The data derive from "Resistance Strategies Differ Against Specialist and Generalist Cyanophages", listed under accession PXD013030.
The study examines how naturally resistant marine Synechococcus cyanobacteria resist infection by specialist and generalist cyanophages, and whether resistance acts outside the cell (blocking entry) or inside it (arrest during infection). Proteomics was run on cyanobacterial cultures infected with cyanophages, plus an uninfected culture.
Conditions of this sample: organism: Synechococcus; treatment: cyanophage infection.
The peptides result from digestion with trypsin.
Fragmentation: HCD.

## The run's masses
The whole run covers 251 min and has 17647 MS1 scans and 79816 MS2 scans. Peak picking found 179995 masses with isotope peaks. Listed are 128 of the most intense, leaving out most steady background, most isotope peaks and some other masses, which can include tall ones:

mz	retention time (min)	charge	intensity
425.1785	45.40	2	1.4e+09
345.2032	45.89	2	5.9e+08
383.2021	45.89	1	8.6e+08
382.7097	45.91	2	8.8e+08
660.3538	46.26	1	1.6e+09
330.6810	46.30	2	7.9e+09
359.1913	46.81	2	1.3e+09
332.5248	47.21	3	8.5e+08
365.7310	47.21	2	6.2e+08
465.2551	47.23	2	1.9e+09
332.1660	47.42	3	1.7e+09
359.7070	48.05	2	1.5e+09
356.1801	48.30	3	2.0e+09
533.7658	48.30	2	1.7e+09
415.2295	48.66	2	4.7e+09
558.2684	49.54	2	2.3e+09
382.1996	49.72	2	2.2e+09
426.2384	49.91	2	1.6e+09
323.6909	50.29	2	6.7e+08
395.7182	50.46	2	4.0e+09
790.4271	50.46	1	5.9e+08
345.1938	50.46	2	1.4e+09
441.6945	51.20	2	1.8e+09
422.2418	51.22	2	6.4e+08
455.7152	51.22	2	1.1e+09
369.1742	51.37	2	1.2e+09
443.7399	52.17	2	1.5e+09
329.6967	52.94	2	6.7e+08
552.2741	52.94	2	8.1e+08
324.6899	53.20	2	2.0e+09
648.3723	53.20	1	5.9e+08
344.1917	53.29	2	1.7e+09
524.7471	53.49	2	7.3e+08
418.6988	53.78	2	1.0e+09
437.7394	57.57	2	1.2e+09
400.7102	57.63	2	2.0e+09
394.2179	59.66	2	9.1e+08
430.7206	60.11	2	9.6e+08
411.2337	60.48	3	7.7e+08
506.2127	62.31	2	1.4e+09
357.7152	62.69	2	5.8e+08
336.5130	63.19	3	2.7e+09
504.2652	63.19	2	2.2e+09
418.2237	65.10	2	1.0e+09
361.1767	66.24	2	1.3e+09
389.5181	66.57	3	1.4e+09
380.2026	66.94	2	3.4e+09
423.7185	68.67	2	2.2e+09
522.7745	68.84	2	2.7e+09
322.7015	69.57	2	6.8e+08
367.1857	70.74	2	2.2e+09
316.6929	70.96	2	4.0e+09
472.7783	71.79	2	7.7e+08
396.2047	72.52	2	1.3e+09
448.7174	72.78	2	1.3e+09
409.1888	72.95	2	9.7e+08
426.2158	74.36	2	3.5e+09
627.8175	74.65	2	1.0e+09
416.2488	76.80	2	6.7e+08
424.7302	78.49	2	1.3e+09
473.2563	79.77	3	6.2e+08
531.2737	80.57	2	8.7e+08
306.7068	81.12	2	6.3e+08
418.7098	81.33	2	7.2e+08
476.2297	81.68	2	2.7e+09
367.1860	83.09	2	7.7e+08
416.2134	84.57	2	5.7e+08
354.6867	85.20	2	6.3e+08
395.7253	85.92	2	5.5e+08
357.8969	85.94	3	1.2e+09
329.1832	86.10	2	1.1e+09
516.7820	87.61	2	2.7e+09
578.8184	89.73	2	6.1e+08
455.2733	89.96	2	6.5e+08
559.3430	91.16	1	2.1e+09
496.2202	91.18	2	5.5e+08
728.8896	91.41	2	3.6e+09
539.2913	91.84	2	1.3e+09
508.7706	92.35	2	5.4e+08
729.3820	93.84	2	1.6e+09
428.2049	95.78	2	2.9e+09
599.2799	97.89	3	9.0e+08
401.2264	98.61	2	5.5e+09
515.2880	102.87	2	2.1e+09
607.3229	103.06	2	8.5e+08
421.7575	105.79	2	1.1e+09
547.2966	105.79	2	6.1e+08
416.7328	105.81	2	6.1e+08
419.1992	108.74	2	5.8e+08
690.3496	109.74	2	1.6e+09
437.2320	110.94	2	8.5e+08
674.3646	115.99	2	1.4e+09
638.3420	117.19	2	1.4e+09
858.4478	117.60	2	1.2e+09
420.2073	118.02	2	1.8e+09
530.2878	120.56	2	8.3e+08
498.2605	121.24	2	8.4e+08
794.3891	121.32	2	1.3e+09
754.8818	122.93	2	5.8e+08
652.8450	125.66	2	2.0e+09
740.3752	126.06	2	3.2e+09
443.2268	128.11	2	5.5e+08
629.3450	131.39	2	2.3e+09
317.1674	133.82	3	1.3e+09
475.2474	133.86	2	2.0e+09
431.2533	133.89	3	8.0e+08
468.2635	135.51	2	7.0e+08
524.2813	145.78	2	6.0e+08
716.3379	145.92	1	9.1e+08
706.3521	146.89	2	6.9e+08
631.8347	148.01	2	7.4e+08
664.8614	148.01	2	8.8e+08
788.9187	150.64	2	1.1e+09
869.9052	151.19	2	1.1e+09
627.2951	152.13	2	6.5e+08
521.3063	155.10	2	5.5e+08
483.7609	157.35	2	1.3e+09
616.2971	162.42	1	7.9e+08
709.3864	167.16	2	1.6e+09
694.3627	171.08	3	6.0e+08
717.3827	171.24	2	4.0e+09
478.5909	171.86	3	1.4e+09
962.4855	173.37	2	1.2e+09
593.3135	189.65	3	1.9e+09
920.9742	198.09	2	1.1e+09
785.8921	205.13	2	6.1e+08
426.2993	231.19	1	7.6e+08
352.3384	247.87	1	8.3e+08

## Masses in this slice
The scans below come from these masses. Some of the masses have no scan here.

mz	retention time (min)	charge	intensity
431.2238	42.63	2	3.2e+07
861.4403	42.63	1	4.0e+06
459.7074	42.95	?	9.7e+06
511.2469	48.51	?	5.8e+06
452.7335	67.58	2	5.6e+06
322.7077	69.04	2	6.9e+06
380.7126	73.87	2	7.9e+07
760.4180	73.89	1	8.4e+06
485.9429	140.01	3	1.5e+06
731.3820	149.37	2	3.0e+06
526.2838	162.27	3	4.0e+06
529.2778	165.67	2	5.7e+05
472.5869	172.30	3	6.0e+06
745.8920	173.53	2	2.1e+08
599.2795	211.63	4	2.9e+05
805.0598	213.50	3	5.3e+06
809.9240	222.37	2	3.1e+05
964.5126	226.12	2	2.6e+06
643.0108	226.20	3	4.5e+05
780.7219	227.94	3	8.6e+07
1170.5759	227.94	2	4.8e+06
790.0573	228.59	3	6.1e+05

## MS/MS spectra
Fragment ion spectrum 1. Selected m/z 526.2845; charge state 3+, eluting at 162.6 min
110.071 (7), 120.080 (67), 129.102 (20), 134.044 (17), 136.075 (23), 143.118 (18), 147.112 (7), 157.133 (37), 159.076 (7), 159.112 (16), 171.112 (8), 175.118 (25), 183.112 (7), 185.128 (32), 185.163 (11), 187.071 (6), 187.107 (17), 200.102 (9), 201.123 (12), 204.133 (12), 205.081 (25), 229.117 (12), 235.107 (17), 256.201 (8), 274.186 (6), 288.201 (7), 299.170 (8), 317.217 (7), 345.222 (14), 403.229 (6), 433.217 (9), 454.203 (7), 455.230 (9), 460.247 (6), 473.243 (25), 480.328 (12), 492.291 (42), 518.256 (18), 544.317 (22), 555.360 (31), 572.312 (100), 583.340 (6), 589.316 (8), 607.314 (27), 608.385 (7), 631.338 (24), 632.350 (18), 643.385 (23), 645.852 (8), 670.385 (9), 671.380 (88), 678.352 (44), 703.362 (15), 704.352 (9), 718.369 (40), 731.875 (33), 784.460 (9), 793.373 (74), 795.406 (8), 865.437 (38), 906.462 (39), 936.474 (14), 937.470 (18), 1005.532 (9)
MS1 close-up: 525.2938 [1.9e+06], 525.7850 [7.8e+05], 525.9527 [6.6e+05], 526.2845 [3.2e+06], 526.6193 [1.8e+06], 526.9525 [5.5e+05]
Peptide call: RGASTVVLDADFGLR
Estimated probability: 99%
What each peak is: 120.08 is imm. F; 143.12 is int. GL-CO; 159.08 is int. AS; 171.11 is int. GL; 175.12 is y1+; 183.11 is int. TV-H2O; 187.07 is int. DA; 201.12 is int. TV; 229.12 is int. LD; 288.20 is y2+; 345.22 is y3+; 455.23 is b5-H2O+; 473.24 is b5+; 492.29 is y4+; 544.32 is a6+; 572.31 is b6+; 607.31 is y5+; 643.39 is a7+; 671.38 is b7+; 678.35 is y6+; 784.46 is b8+; 793.37 is y7+; 906.46 is y8+; 1005.53 is y9+

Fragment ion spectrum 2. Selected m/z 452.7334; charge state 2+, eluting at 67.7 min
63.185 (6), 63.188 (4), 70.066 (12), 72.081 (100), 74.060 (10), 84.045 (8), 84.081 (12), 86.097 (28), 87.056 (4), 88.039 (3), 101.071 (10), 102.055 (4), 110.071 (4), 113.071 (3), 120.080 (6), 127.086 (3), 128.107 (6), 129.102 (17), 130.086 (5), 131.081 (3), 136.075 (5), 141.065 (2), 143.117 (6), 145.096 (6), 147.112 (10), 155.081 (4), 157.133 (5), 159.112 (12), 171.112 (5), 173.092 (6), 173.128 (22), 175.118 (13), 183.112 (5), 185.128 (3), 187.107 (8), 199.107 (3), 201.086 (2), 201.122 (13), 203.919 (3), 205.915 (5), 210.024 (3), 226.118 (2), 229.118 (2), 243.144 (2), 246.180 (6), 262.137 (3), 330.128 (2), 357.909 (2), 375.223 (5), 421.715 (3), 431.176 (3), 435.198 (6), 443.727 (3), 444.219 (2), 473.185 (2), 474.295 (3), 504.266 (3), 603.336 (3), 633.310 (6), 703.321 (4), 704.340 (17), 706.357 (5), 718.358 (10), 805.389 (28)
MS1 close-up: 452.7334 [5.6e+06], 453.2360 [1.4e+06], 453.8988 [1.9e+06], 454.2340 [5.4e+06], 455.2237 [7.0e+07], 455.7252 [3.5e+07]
Peptide call: TVAEELDK
Estimated probability: 99%
What each peak is: 72.08 is imm. V; 74.06 is a1+; 84.05 is imm. E-H2O; 84.08 is imm. K-NH3; 86.10 is imm. L/I; 88.04 is imm. D; 102.06 is imm. E; 129.10 is y1-H2O+; 130.09 is y1-NH3+; 143.12 is int. VA-CO; 147.11 is y1+; 171.11 is int. VA; 173.09 is int. AE-CO; 173.13 is a2+; 183.11 is b2-H2O+; 201.09 is int. AE; 201.12 is b2+; 229.12 is int. LD; 262.14 is y2+; 330.13 is int. AEE; 375.22 is y3+; 443.73 is precursor-H2O++; 444.22 is precursor-NH3++; 504.27 is y4+; 633.31 is y5+; 704.34 is y6+

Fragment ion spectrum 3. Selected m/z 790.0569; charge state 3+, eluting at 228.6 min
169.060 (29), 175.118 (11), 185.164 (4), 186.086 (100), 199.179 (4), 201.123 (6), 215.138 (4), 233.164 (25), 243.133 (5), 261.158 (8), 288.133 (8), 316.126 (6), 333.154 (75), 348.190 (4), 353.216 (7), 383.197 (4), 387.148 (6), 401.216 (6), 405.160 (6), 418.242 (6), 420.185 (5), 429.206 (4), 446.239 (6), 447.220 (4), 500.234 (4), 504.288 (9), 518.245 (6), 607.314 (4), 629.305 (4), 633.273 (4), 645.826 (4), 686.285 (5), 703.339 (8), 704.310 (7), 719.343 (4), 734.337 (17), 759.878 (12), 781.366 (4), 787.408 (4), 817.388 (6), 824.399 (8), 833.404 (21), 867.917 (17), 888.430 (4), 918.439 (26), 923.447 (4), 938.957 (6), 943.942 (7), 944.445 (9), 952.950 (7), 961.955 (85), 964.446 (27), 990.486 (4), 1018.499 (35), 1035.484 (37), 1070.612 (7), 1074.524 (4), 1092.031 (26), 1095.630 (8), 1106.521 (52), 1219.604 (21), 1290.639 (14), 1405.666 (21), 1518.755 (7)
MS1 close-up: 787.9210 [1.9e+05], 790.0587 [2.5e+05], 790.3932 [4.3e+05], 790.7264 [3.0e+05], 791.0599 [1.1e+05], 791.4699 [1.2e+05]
Peptide call: GQFISTSEIDALAAMVS(fo)DSNKR
Estimated probability: 85%
What each peak is: 169.06 is b2-NH3+; 175.12 is y1+; 186.09 is b2+; 201.12 is int. IS; 215.14 is int. EI-CO; 233.16 is int. FI-CO; 243.13 is int. EI; 261.16 is int. FI; 316.13 is b3-NH3+; 333.15 is b3+; 348.19 is int. FIS; 405.16 is int. STSE; 418.24 is a4+; 446.24 is b4+; 504.29 is y4+; 518.25 is y9++; 645.83 is y12++; 703.34 is y13++; 734.34 is y6+; 759.88 is y14++; 824.40 is y15++; 833.40 is y7+; 867.92 is y16++; 918.44 is y17++; 952.95 is y18-H2O++; 961.96 is y18++; 964.45 is y8+; 1018.50 is y19++; 1035.48 is y9+; 1092.03 is y20++; 1106.52 is y10+; 1219.60 is y11+; 1290.64 is y12+; 1405.67 is y13+; 1518.76 is y14+

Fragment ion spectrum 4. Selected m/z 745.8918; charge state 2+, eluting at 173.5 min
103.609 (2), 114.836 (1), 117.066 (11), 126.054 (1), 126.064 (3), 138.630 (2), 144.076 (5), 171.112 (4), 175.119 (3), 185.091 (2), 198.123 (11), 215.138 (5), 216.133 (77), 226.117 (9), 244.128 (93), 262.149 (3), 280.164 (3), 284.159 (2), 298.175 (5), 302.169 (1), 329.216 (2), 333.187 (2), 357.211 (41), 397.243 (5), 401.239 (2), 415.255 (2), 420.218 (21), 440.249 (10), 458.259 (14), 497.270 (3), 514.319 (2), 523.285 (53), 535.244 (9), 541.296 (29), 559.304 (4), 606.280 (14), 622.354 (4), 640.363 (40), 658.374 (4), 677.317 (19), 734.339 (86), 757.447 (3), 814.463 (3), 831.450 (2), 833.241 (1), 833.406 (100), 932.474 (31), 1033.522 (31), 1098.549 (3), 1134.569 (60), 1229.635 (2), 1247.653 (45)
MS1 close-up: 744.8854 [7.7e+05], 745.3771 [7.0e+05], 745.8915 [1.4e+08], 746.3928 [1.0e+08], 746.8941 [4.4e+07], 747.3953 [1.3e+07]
Peptide call: (cam)-SVITTVVGAADSASR
Estimated probability: 70%
What each peak is: 117.07 is a1+; 175.12 is y1+; 215.14 is int. IT; 216.13 is a2+; 226.12 is b2-H2O+; 244.13 is b2+; 262.15 is y2+; 284.16 is int. TTV-H2O; 302.17 is int. TTV; 329.22 is a3+; 333.19 is y3+; 357.21 is b3+; 401.24 is int. TTVV; 415.26 is int. VITT; 420.22 is y4+; 440.25 is b4-H2O+; 458.26 is b4+; 535.24 is y5+; 541.30 is b5-H2O+; 559.30 is b5+; 606.28 is y6+; 640.36 is b6-H2O+; 658.37 is b6+; 677.32 is y7+; 734.34 is y8+; 757.45 is b7+; 814.46 is b8+; 833.41 is y9+; 932.47 is y10+; 1033.52 is y11+; 1134.57 is y12+; 1229.64 is b13+; 1247.65 is y13+

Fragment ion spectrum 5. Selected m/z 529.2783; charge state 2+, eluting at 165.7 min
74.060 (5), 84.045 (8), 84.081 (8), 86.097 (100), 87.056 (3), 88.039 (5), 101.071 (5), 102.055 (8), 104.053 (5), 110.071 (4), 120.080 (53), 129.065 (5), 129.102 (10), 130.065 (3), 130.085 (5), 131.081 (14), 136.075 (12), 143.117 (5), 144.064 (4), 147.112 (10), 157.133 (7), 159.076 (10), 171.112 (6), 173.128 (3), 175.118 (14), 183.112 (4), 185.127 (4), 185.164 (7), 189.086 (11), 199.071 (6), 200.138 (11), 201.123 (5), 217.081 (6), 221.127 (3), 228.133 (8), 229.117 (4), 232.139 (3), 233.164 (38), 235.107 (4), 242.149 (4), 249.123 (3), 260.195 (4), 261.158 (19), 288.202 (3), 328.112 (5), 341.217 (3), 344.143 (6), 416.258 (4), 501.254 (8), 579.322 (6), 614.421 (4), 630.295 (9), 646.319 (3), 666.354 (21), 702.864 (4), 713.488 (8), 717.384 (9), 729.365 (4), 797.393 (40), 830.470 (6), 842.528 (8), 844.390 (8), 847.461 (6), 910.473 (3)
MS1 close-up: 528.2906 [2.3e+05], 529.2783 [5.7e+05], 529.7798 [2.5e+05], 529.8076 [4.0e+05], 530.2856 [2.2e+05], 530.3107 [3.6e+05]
Peptide call: FLMSYAGLR
Estimated probability: 99%
What each peak is: 86.10 is imm. L/I; 101.07 is int. AG-CO; 104.05 is imm. M; 120.08 is imm. F; 129.07 is int. AG; 136.08 is imm. Y; 143.12 is int. GL-CO; 171.11 is int. GL; 175.12 is y1+; 233.16 is a2+; 235.11 is int. YA; 242.15 is int. AGL; 261.16 is b2+; 288.20 is y2+; 416.26 is y4+; 579.32 is y5+; 666.35 is y6+; 797.39 is y7+; 910.47 is y8+

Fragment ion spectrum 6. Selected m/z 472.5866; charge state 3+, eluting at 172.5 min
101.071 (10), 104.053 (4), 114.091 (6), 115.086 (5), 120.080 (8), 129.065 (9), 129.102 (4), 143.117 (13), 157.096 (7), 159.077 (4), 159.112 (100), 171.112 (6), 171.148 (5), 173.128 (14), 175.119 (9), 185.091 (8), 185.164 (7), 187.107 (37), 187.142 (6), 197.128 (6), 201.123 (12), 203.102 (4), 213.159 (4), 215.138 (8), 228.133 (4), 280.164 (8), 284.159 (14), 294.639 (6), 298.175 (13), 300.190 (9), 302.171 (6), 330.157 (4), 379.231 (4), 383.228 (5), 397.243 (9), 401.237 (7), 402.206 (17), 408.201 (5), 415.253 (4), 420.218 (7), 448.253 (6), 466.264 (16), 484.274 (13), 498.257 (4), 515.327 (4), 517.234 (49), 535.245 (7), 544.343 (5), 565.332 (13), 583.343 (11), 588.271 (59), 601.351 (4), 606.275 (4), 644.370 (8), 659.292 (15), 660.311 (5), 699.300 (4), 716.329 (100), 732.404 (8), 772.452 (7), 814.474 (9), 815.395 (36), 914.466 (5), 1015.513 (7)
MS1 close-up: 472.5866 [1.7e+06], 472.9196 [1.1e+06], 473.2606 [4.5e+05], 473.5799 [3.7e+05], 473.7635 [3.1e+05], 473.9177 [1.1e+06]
Peptide call: unidentified

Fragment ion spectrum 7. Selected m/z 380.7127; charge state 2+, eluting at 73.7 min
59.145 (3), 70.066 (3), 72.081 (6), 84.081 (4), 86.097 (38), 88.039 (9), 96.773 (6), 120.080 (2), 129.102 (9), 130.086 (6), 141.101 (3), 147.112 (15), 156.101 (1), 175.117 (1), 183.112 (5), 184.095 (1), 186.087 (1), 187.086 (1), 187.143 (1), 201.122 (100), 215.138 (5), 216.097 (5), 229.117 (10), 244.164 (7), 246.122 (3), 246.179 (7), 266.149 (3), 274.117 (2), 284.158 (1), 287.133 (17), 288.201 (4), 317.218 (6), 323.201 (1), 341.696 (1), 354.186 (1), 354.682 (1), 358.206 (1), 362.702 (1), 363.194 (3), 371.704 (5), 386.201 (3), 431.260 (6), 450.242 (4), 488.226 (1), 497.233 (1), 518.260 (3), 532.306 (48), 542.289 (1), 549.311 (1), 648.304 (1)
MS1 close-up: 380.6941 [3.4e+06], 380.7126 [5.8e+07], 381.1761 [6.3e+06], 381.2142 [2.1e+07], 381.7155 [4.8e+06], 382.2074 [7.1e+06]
Peptide call: DLTNAVK
Estimated probability: 99%
What each peak is: 72.08 is imm. V; 84.08 is imm. K-NH3; 86.10 is imm. L/I; 88.04 is a1+; 129.10 is y1-H2O+; 130.09 is y1-NH3+; 147.11 is y1+; 186.09 is int. NA; 187.14 is int. LT-CO; 201.12 is a2+; 215.14 is int. LT; 216.10 is int. TN; 229.12 is b2+; 246.18 is y2+; 287.13 is int. TNA; 317.22 is y3+; 323.20 is y6++; 371.70 is precursor-H2O++; 386.20 is int. TNAV; 431.26 is y4+; 497.23 is b5-H2O+; 532.31 is y5+

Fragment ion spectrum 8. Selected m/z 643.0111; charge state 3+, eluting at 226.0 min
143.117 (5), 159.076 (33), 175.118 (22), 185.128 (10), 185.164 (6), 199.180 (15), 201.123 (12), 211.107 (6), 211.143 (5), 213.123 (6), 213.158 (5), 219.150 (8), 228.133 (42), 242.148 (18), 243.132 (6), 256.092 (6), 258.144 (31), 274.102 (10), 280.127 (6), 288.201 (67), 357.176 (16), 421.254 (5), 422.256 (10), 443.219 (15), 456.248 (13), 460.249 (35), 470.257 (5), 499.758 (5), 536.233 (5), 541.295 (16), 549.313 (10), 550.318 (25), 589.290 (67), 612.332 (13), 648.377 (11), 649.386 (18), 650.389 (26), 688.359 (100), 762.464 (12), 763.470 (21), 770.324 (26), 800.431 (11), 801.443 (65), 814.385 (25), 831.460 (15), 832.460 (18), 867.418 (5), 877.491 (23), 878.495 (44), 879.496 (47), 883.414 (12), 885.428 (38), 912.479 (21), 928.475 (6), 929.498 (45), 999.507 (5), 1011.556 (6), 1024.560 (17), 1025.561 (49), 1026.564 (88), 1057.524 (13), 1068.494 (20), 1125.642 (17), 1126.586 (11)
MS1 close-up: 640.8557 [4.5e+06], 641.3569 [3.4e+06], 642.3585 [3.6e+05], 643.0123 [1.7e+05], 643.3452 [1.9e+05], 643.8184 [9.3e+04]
Peptide call: VQELAASDALQLVEGDLR
Estimated probability: 99%
What each peak is: 159.08 is int. AS; 175.12 is y1+; 185.13 is int. LA; 185.16 is int. LV-CO; 211.11 is b2-NH3+; 213.16 is int. LV; 228.13 is b2+; 242.15 is int. LQ; 243.13 is int. EL; 256.09 is int. ASD-H2O; 274.10 is int. ASD; 288.20 is y2+; 357.18 is b3+; 443.22 is y4-NH3+; 456.25 is y8-H2O++; 460.25 is y4+; 470.26 is b4+; 541.30 is b5+; 589.29 is y5+; 612.33 is b6+; 688.36 is y6+; 801.44 is y7+; 814.39 is b8+; 867.42 is b9-H2O+; 885.43 is b9+; 912.48 is y8-NH3+; 929.50 is y8+; 1025.56 is y9-NH3+

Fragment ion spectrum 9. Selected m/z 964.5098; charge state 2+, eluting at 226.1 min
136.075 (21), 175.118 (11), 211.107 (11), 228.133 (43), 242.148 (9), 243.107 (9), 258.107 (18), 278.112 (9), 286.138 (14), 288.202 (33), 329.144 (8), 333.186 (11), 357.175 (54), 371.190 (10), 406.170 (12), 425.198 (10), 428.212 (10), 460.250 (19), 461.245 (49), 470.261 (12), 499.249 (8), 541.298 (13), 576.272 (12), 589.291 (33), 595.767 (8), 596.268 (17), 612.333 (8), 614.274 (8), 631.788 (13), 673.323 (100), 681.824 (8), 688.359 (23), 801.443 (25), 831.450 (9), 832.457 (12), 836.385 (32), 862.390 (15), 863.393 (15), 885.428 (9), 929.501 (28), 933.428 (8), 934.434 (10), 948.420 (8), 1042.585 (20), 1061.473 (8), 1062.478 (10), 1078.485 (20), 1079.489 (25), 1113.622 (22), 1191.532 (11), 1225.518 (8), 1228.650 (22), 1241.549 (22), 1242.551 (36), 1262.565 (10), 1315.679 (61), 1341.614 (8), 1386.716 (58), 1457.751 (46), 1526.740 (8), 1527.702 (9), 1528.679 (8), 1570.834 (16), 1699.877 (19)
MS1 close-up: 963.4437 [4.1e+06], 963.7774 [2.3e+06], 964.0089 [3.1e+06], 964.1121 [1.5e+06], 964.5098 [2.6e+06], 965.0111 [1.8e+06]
Peptide call: VQELAASDALQLVEGDLR picked at isotope +1
Estimated probability: 99%
What each peak is: 175.12 is y1+; 211.11 is b2-NH3+; 228.13 is b2+; 242.15 is int. LQ; 258.11 is int. QE; 286.14 is int. VEG; 288.20 is y2+; 357.18 is b3+; 371.19 is int. QEL; 428.21 is int. DALQ; 460.25 is y4+; 470.26 is b4+; 541.30 is b5+; 589.29 is y5+; 612.33 is b6+; 688.36 is y6+; 801.44 is y7+; 885.43 is b9+; 929.50 is y8+; 1042.59 is y9+; 1113.62 is y10+; 1228.65 is y11+; 1315.68 is y12+; 1386.72 is y13+; 1457.75 is y14+; 1570.83 is y15+; 1699.88 is y16+

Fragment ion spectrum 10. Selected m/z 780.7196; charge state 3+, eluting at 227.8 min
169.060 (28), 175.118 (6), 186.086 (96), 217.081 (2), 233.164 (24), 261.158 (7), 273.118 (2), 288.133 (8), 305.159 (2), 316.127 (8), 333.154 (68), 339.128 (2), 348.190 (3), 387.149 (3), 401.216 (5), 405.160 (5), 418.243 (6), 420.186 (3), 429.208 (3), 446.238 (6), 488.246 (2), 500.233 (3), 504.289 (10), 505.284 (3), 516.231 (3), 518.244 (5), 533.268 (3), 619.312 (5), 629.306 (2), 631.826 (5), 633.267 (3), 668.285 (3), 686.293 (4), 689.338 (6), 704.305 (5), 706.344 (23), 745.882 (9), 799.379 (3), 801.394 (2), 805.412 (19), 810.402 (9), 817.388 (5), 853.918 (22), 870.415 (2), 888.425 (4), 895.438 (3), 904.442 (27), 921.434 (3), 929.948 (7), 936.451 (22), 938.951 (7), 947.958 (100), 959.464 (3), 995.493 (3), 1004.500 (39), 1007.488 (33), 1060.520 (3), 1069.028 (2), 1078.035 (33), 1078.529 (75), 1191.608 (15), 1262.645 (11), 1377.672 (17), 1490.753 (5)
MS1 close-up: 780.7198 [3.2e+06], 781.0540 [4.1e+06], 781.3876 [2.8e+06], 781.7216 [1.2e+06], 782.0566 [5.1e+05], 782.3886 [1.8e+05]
Against scan 3, this peptide measures about 28.01 Da lighter. Recurring here: scan 3's b2+, b3+, b4+, y1+ and y4+. Shifted by that mass, divided by the ion's charge: scan 3's y8+ to 936.45, y9+ to 1007.49, y10+ to 1078.53, y11+ to 1191.61, y12++ to 631.83.
Peptide call: GQFISTSEIDALAAMVSDSNKR
Estimated probability: 99%
What each peak is: 169.06 is b2-NH3+; 175.12 is y1+; 186.09 is b2+; 217.08 is int. SE; 233.16 is int. FI-CO; 261.16 is int. FI; 305.16 is a3+; 316.13 is b3-NH3+; 333.15 is b3+; 348.19 is int. FIS; 405.16 is int. STSE; 418.24 is a4+; 429.21 is b4-NH3+; 446.24 is b4+; 504.29 is y4+; 533.27 is b5+; 619.31 is y5+; 631.83 is y12++; 689.34 is y13++; 706.34 is y6+; 745.88 is y14++; 801.39 is y15-H2O++; 805.41 is y7+; 810.40 is y15++; 853.92 is y16++; 895.44 is y17-H2O++; 904.44 is y17++; 936.45 is y8+; 938.95 is y18-H2O++; 947.96 is y18++; 995.49 is y19-H2O++; 1004.50 is y19++; 1007.49 is y9+; 1060.52 is y10-H2O+; 1069.03 is y20-H2O++; 1078.04 is y20++; 1078.53 is y10+; 1191.61 is y11+; 1377.67 is y13+; 1490.75 is y14+

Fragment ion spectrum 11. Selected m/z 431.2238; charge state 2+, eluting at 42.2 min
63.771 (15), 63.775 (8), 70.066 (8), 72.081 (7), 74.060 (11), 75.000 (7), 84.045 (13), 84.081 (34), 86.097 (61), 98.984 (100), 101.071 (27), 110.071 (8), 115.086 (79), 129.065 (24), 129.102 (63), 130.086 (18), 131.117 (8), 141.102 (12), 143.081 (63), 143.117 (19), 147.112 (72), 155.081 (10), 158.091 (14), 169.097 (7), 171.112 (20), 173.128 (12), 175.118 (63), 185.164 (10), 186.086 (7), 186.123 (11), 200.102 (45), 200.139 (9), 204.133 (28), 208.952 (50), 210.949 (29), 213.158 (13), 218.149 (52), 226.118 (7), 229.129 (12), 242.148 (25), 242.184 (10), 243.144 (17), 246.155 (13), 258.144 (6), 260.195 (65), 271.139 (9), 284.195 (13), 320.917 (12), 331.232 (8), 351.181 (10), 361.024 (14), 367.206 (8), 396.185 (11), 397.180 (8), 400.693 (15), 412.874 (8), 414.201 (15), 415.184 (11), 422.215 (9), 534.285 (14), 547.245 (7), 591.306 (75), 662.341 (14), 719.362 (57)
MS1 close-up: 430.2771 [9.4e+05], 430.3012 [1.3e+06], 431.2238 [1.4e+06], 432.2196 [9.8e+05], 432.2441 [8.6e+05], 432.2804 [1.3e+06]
Peptide call: AAGAGGGTTAK
Estimated probability: 99%
What each peak is: 74.06 is imm. T; 84.08 is imm. K-NH3; 115.09 is a2+; 129.10 is y1-H2O+; 130.09 is y1-NH3+; 143.08 is b2+; 147.11 is y1+; 186.09 is int. GAG; 200.10 is b3+; 200.14 is y2-H2O+; 218.15 is y2+; 243.14 is a4+; 271.14 is b4+; 351.18 is y9-H2O++; 422.22 is precursor-H2O++; 534.29 is y6+; 591.31 is y7+; 662.34 is y8+; 719.36 is y9+

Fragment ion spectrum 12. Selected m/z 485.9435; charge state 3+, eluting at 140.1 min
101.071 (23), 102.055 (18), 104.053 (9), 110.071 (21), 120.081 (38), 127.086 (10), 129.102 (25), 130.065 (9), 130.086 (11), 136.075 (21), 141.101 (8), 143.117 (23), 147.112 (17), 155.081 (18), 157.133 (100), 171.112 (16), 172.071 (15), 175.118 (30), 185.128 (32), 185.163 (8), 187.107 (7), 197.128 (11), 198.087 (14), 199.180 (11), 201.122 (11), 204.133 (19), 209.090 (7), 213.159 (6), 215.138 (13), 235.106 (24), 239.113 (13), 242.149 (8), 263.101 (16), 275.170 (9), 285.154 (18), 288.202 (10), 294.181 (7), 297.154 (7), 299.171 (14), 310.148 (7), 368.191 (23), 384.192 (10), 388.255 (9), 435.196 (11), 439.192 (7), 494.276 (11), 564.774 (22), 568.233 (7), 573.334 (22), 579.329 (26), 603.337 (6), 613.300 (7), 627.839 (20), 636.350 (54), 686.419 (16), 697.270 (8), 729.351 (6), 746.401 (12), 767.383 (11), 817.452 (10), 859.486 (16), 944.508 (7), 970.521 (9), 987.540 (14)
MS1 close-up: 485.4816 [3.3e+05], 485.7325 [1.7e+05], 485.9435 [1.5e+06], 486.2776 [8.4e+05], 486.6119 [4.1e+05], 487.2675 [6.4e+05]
Peptide call: ALNGIQLDKDLAGK
Estimated probability: 99%
What each peak is: 101.07 is imm. Q; 129.10 is y1-H2O+; 130.09 is y1-NH3+; 147.11 is y1+; 157.13 is a2+; 185.13 is b2+; 187.11 is y2-NH3+; 204.13 is y2+; 242.15 is int. LAG; 275.17 is y3+; 285.15 is int. LNG; 299.17 is b3+; 388.26 is y4+; 494.28 is y9++; 579.33 is y11++; 627.84 is y12-NH3++; 636.35 is y12++; 746.40 is y7+; 859.49 is y8+; 970.52 is y9-NH3+; 987.54 is y9+

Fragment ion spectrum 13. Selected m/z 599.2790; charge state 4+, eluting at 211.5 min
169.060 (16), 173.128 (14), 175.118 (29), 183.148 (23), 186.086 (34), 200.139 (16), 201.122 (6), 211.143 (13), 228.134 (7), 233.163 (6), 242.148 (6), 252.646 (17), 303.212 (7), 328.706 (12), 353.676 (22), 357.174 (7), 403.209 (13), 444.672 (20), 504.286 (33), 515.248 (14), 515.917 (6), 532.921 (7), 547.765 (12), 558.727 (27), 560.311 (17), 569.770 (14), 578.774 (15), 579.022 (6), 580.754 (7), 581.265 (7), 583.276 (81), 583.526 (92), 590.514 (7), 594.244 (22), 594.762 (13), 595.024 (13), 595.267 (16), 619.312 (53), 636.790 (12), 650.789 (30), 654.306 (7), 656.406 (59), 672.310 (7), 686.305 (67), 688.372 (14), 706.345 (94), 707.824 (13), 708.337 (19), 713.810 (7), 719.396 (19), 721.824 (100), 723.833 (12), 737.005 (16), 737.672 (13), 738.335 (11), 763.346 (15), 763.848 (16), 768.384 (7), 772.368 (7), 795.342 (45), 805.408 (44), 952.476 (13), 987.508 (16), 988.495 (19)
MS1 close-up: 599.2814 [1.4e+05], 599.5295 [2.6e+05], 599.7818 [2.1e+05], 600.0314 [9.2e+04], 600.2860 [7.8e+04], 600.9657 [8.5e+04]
Peptide call: GQFISTSEIDALAAM(ox)VSDSNKR + a calcium ion in place of two protons (+37.947 Da) (site open)
Estimated probability: 40%
What each peak is: 169.06 is b2-NH3+; 175.12 is y1+; 186.09 is b2+; 252.65 is y4++; 303.21 is y2+; 353.68 is y6++; 403.21 is y7++; 504.29 is y4+; 547.77 is y10++; 583.28 is precursor-CH4SO++++; 583.53 is precursor-CH4SO++++ isotope; 595.02 is precursor-NH3++++; 619.31 is y5+; 706.35 is y6+; 737.01 is y20+++; 763.85 is y14-H2O++; 805.41 is y7+

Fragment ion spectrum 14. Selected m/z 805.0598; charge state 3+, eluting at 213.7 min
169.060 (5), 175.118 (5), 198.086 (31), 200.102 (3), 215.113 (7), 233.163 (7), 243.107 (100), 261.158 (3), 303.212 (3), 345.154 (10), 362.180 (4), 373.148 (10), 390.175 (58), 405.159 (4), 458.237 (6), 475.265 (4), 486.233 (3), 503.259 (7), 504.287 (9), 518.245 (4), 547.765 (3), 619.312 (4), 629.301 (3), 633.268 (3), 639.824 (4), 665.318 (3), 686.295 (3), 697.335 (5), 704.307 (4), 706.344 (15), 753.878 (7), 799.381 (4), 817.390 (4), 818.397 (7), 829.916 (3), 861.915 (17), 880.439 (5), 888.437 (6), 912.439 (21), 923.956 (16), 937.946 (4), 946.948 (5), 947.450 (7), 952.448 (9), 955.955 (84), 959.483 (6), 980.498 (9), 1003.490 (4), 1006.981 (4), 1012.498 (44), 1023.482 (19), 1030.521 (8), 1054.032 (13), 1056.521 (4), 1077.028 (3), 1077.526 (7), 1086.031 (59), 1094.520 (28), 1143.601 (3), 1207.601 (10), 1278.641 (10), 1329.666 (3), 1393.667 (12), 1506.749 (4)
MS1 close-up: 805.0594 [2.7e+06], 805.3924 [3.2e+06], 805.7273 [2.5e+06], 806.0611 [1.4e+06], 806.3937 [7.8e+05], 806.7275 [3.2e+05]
Against scan 10, this peptide measures about 73.02 Da heavier. Shared peaks include scan 10's y1+, y4+, y5+ and y6+.
Peptide call: (cam)-GQFISTSEIDALAAM(ox)VSDSNKR
Estimated probability: 60%
What each peak is: 175.12 is y1+; 215.11 is a2+; 233.16 is int. FI-CO; 243.11 is b2+; 261.16 is int. FI; 303.21 is y2+; 362.18 is a3+; 373.15 is b3-NH3+; 390.18 is b3+; 405.16 is int. STSE; 475.27 is a4+; 486.23 is b4-NH3+; 503.26 is b4+; 504.29 is y4+; 547.77 is y10++; 619.31 is y5+; 639.82 is y12++; 697.34 is y13++; 706.34 is y6+; 753.88 is y14++; 799.38 is precursor-NH3+++; 818.40 is y15++; 829.92 is y16-CH4SO++; 861.92 is y16++; 880.44 is y17-CH4SO++; 912.44 is y17++; 923.96 is y18-CH4SO++; 946.95 is y18-H2O++; 947.45 is y18-NH3++; 952.45 is y8+; 955.96 is y18++; 959.48 is y9-CH4SO+; 980.50 is y19-CH4SO++; 1003.49 is y19-H2O++; 1012.50 is y19++; 1023.48 is y9+; 1030.52 is y10-CH4SO+; 1054.03 is y20-CH4SO++; 1077.03 is y20-H2O++; 1077.53 is y20-NH3++; 1086.03 is y20++; 1094.52 is y10+; 1143.60 is y11-CH4SO+; 1207.60 is y11+; 1278.64 is y12+; 1329.67 is y13-CH4SO+; 1393.67 is y13+; 1506.75 is y14+

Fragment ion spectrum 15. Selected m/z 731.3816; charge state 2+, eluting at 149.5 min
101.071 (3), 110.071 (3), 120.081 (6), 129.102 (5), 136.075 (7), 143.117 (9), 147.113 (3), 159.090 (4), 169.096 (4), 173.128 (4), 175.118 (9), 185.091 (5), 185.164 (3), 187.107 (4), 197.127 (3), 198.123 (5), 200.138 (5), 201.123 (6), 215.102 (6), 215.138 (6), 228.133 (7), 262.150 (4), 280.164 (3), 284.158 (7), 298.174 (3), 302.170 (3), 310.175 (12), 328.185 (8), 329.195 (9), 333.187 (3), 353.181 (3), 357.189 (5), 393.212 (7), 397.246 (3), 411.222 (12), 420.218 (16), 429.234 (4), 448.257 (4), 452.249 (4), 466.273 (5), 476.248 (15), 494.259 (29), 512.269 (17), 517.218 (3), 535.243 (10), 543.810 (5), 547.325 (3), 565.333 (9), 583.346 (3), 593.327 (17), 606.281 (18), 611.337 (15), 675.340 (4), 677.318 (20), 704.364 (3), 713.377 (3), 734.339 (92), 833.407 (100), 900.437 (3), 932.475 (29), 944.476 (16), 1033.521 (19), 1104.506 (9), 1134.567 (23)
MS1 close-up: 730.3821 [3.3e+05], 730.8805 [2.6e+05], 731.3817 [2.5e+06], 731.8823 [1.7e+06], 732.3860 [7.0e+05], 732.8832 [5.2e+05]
Peptide call: S(fo)VITTVVGAADSASR
Estimated probability: 60%
Other candidates: (fo)-SVITTVVGAADSASR - 25%
The doubt is over which residue is modified.
What each peak is (best match): 173.13 is int. TV-CO; 175.12 is y1+; 187.11 is a2+; 197.13 is int. IT-H2O; 201.12 is int. TV; 215.10 is b2+; 215.14 is int. IT; 228.13 is int. VGA; 262.15 is y2+; 284.16 is int. TTV-H2O; 302.17 is int. TTV; 310.18 is b3-H2O+; 328.19 is b3+; 333.19 is y3+; 411.22 is b4-H2O+; 420.22 is y4+; 429.23 is b4+; 512.27 is b5-H2O+; 535.24 is y5+; 606.28 is y6+; 611.34 is b6-H2O+; 677.32 is y7+; 734.34 is y8+; 833.41 is y9+; 932.48 is y10+; 1033.52 is y11+; 1134.57 is y12+

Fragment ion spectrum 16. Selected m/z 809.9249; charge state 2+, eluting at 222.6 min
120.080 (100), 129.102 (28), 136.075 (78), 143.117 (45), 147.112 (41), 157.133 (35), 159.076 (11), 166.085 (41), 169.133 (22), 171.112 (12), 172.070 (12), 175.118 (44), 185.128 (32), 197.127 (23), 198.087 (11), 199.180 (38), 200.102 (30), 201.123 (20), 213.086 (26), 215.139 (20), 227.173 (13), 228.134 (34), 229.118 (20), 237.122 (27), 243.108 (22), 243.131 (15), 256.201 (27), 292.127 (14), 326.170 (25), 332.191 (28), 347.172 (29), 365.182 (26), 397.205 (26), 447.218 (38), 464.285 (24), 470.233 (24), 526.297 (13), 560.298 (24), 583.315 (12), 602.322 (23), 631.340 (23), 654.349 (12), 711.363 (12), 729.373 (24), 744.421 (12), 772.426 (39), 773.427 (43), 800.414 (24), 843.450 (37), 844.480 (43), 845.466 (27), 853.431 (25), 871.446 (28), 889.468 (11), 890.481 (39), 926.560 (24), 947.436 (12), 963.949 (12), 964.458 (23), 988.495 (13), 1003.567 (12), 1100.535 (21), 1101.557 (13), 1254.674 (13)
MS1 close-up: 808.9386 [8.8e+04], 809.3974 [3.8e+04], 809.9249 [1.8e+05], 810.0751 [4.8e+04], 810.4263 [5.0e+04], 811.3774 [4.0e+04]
Peptide call: not identified

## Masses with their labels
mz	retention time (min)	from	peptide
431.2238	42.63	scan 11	AAGAGGGTTAK
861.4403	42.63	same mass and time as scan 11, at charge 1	AAGAGGGTTAK
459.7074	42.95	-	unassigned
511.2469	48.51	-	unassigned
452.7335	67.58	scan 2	TVAEELDK
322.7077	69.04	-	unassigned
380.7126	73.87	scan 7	DLTNAVK
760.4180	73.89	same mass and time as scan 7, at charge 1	DLTNAVK
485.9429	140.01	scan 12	ALNGIQLDKDLAGK
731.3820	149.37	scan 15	S(fo)VITTVVGAADSASR (site uncertain)
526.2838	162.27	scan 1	RGASTVVLDADFGLR
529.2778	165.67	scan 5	FLMSYAGLR
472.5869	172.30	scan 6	unassigned
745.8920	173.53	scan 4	(cam)-SVITTVVGAADSASR (uncertain)
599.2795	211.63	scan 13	GQFISTSEIDALAAM(ox)VSDSNKR, carrying a calcium ion in place of two protons (+37.947 Da) at an undetermined site (only a guess)
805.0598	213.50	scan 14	(cam)-GQFISTSEIDALAAM(ox)VSDSNKR (uncertain)
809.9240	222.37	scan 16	unassigned
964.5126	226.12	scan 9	VQELAASDALQLVEGDLR picked at isotope +1
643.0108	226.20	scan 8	VQELAASDALQLVEGDLR
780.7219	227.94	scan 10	GQFISTSEIDALAAMVSDSNKR
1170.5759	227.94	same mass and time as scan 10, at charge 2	GQFISTSEIDALAAMVSDSNKR
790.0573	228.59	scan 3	GQFISTSEIDALAAMVS(fo)DSNKR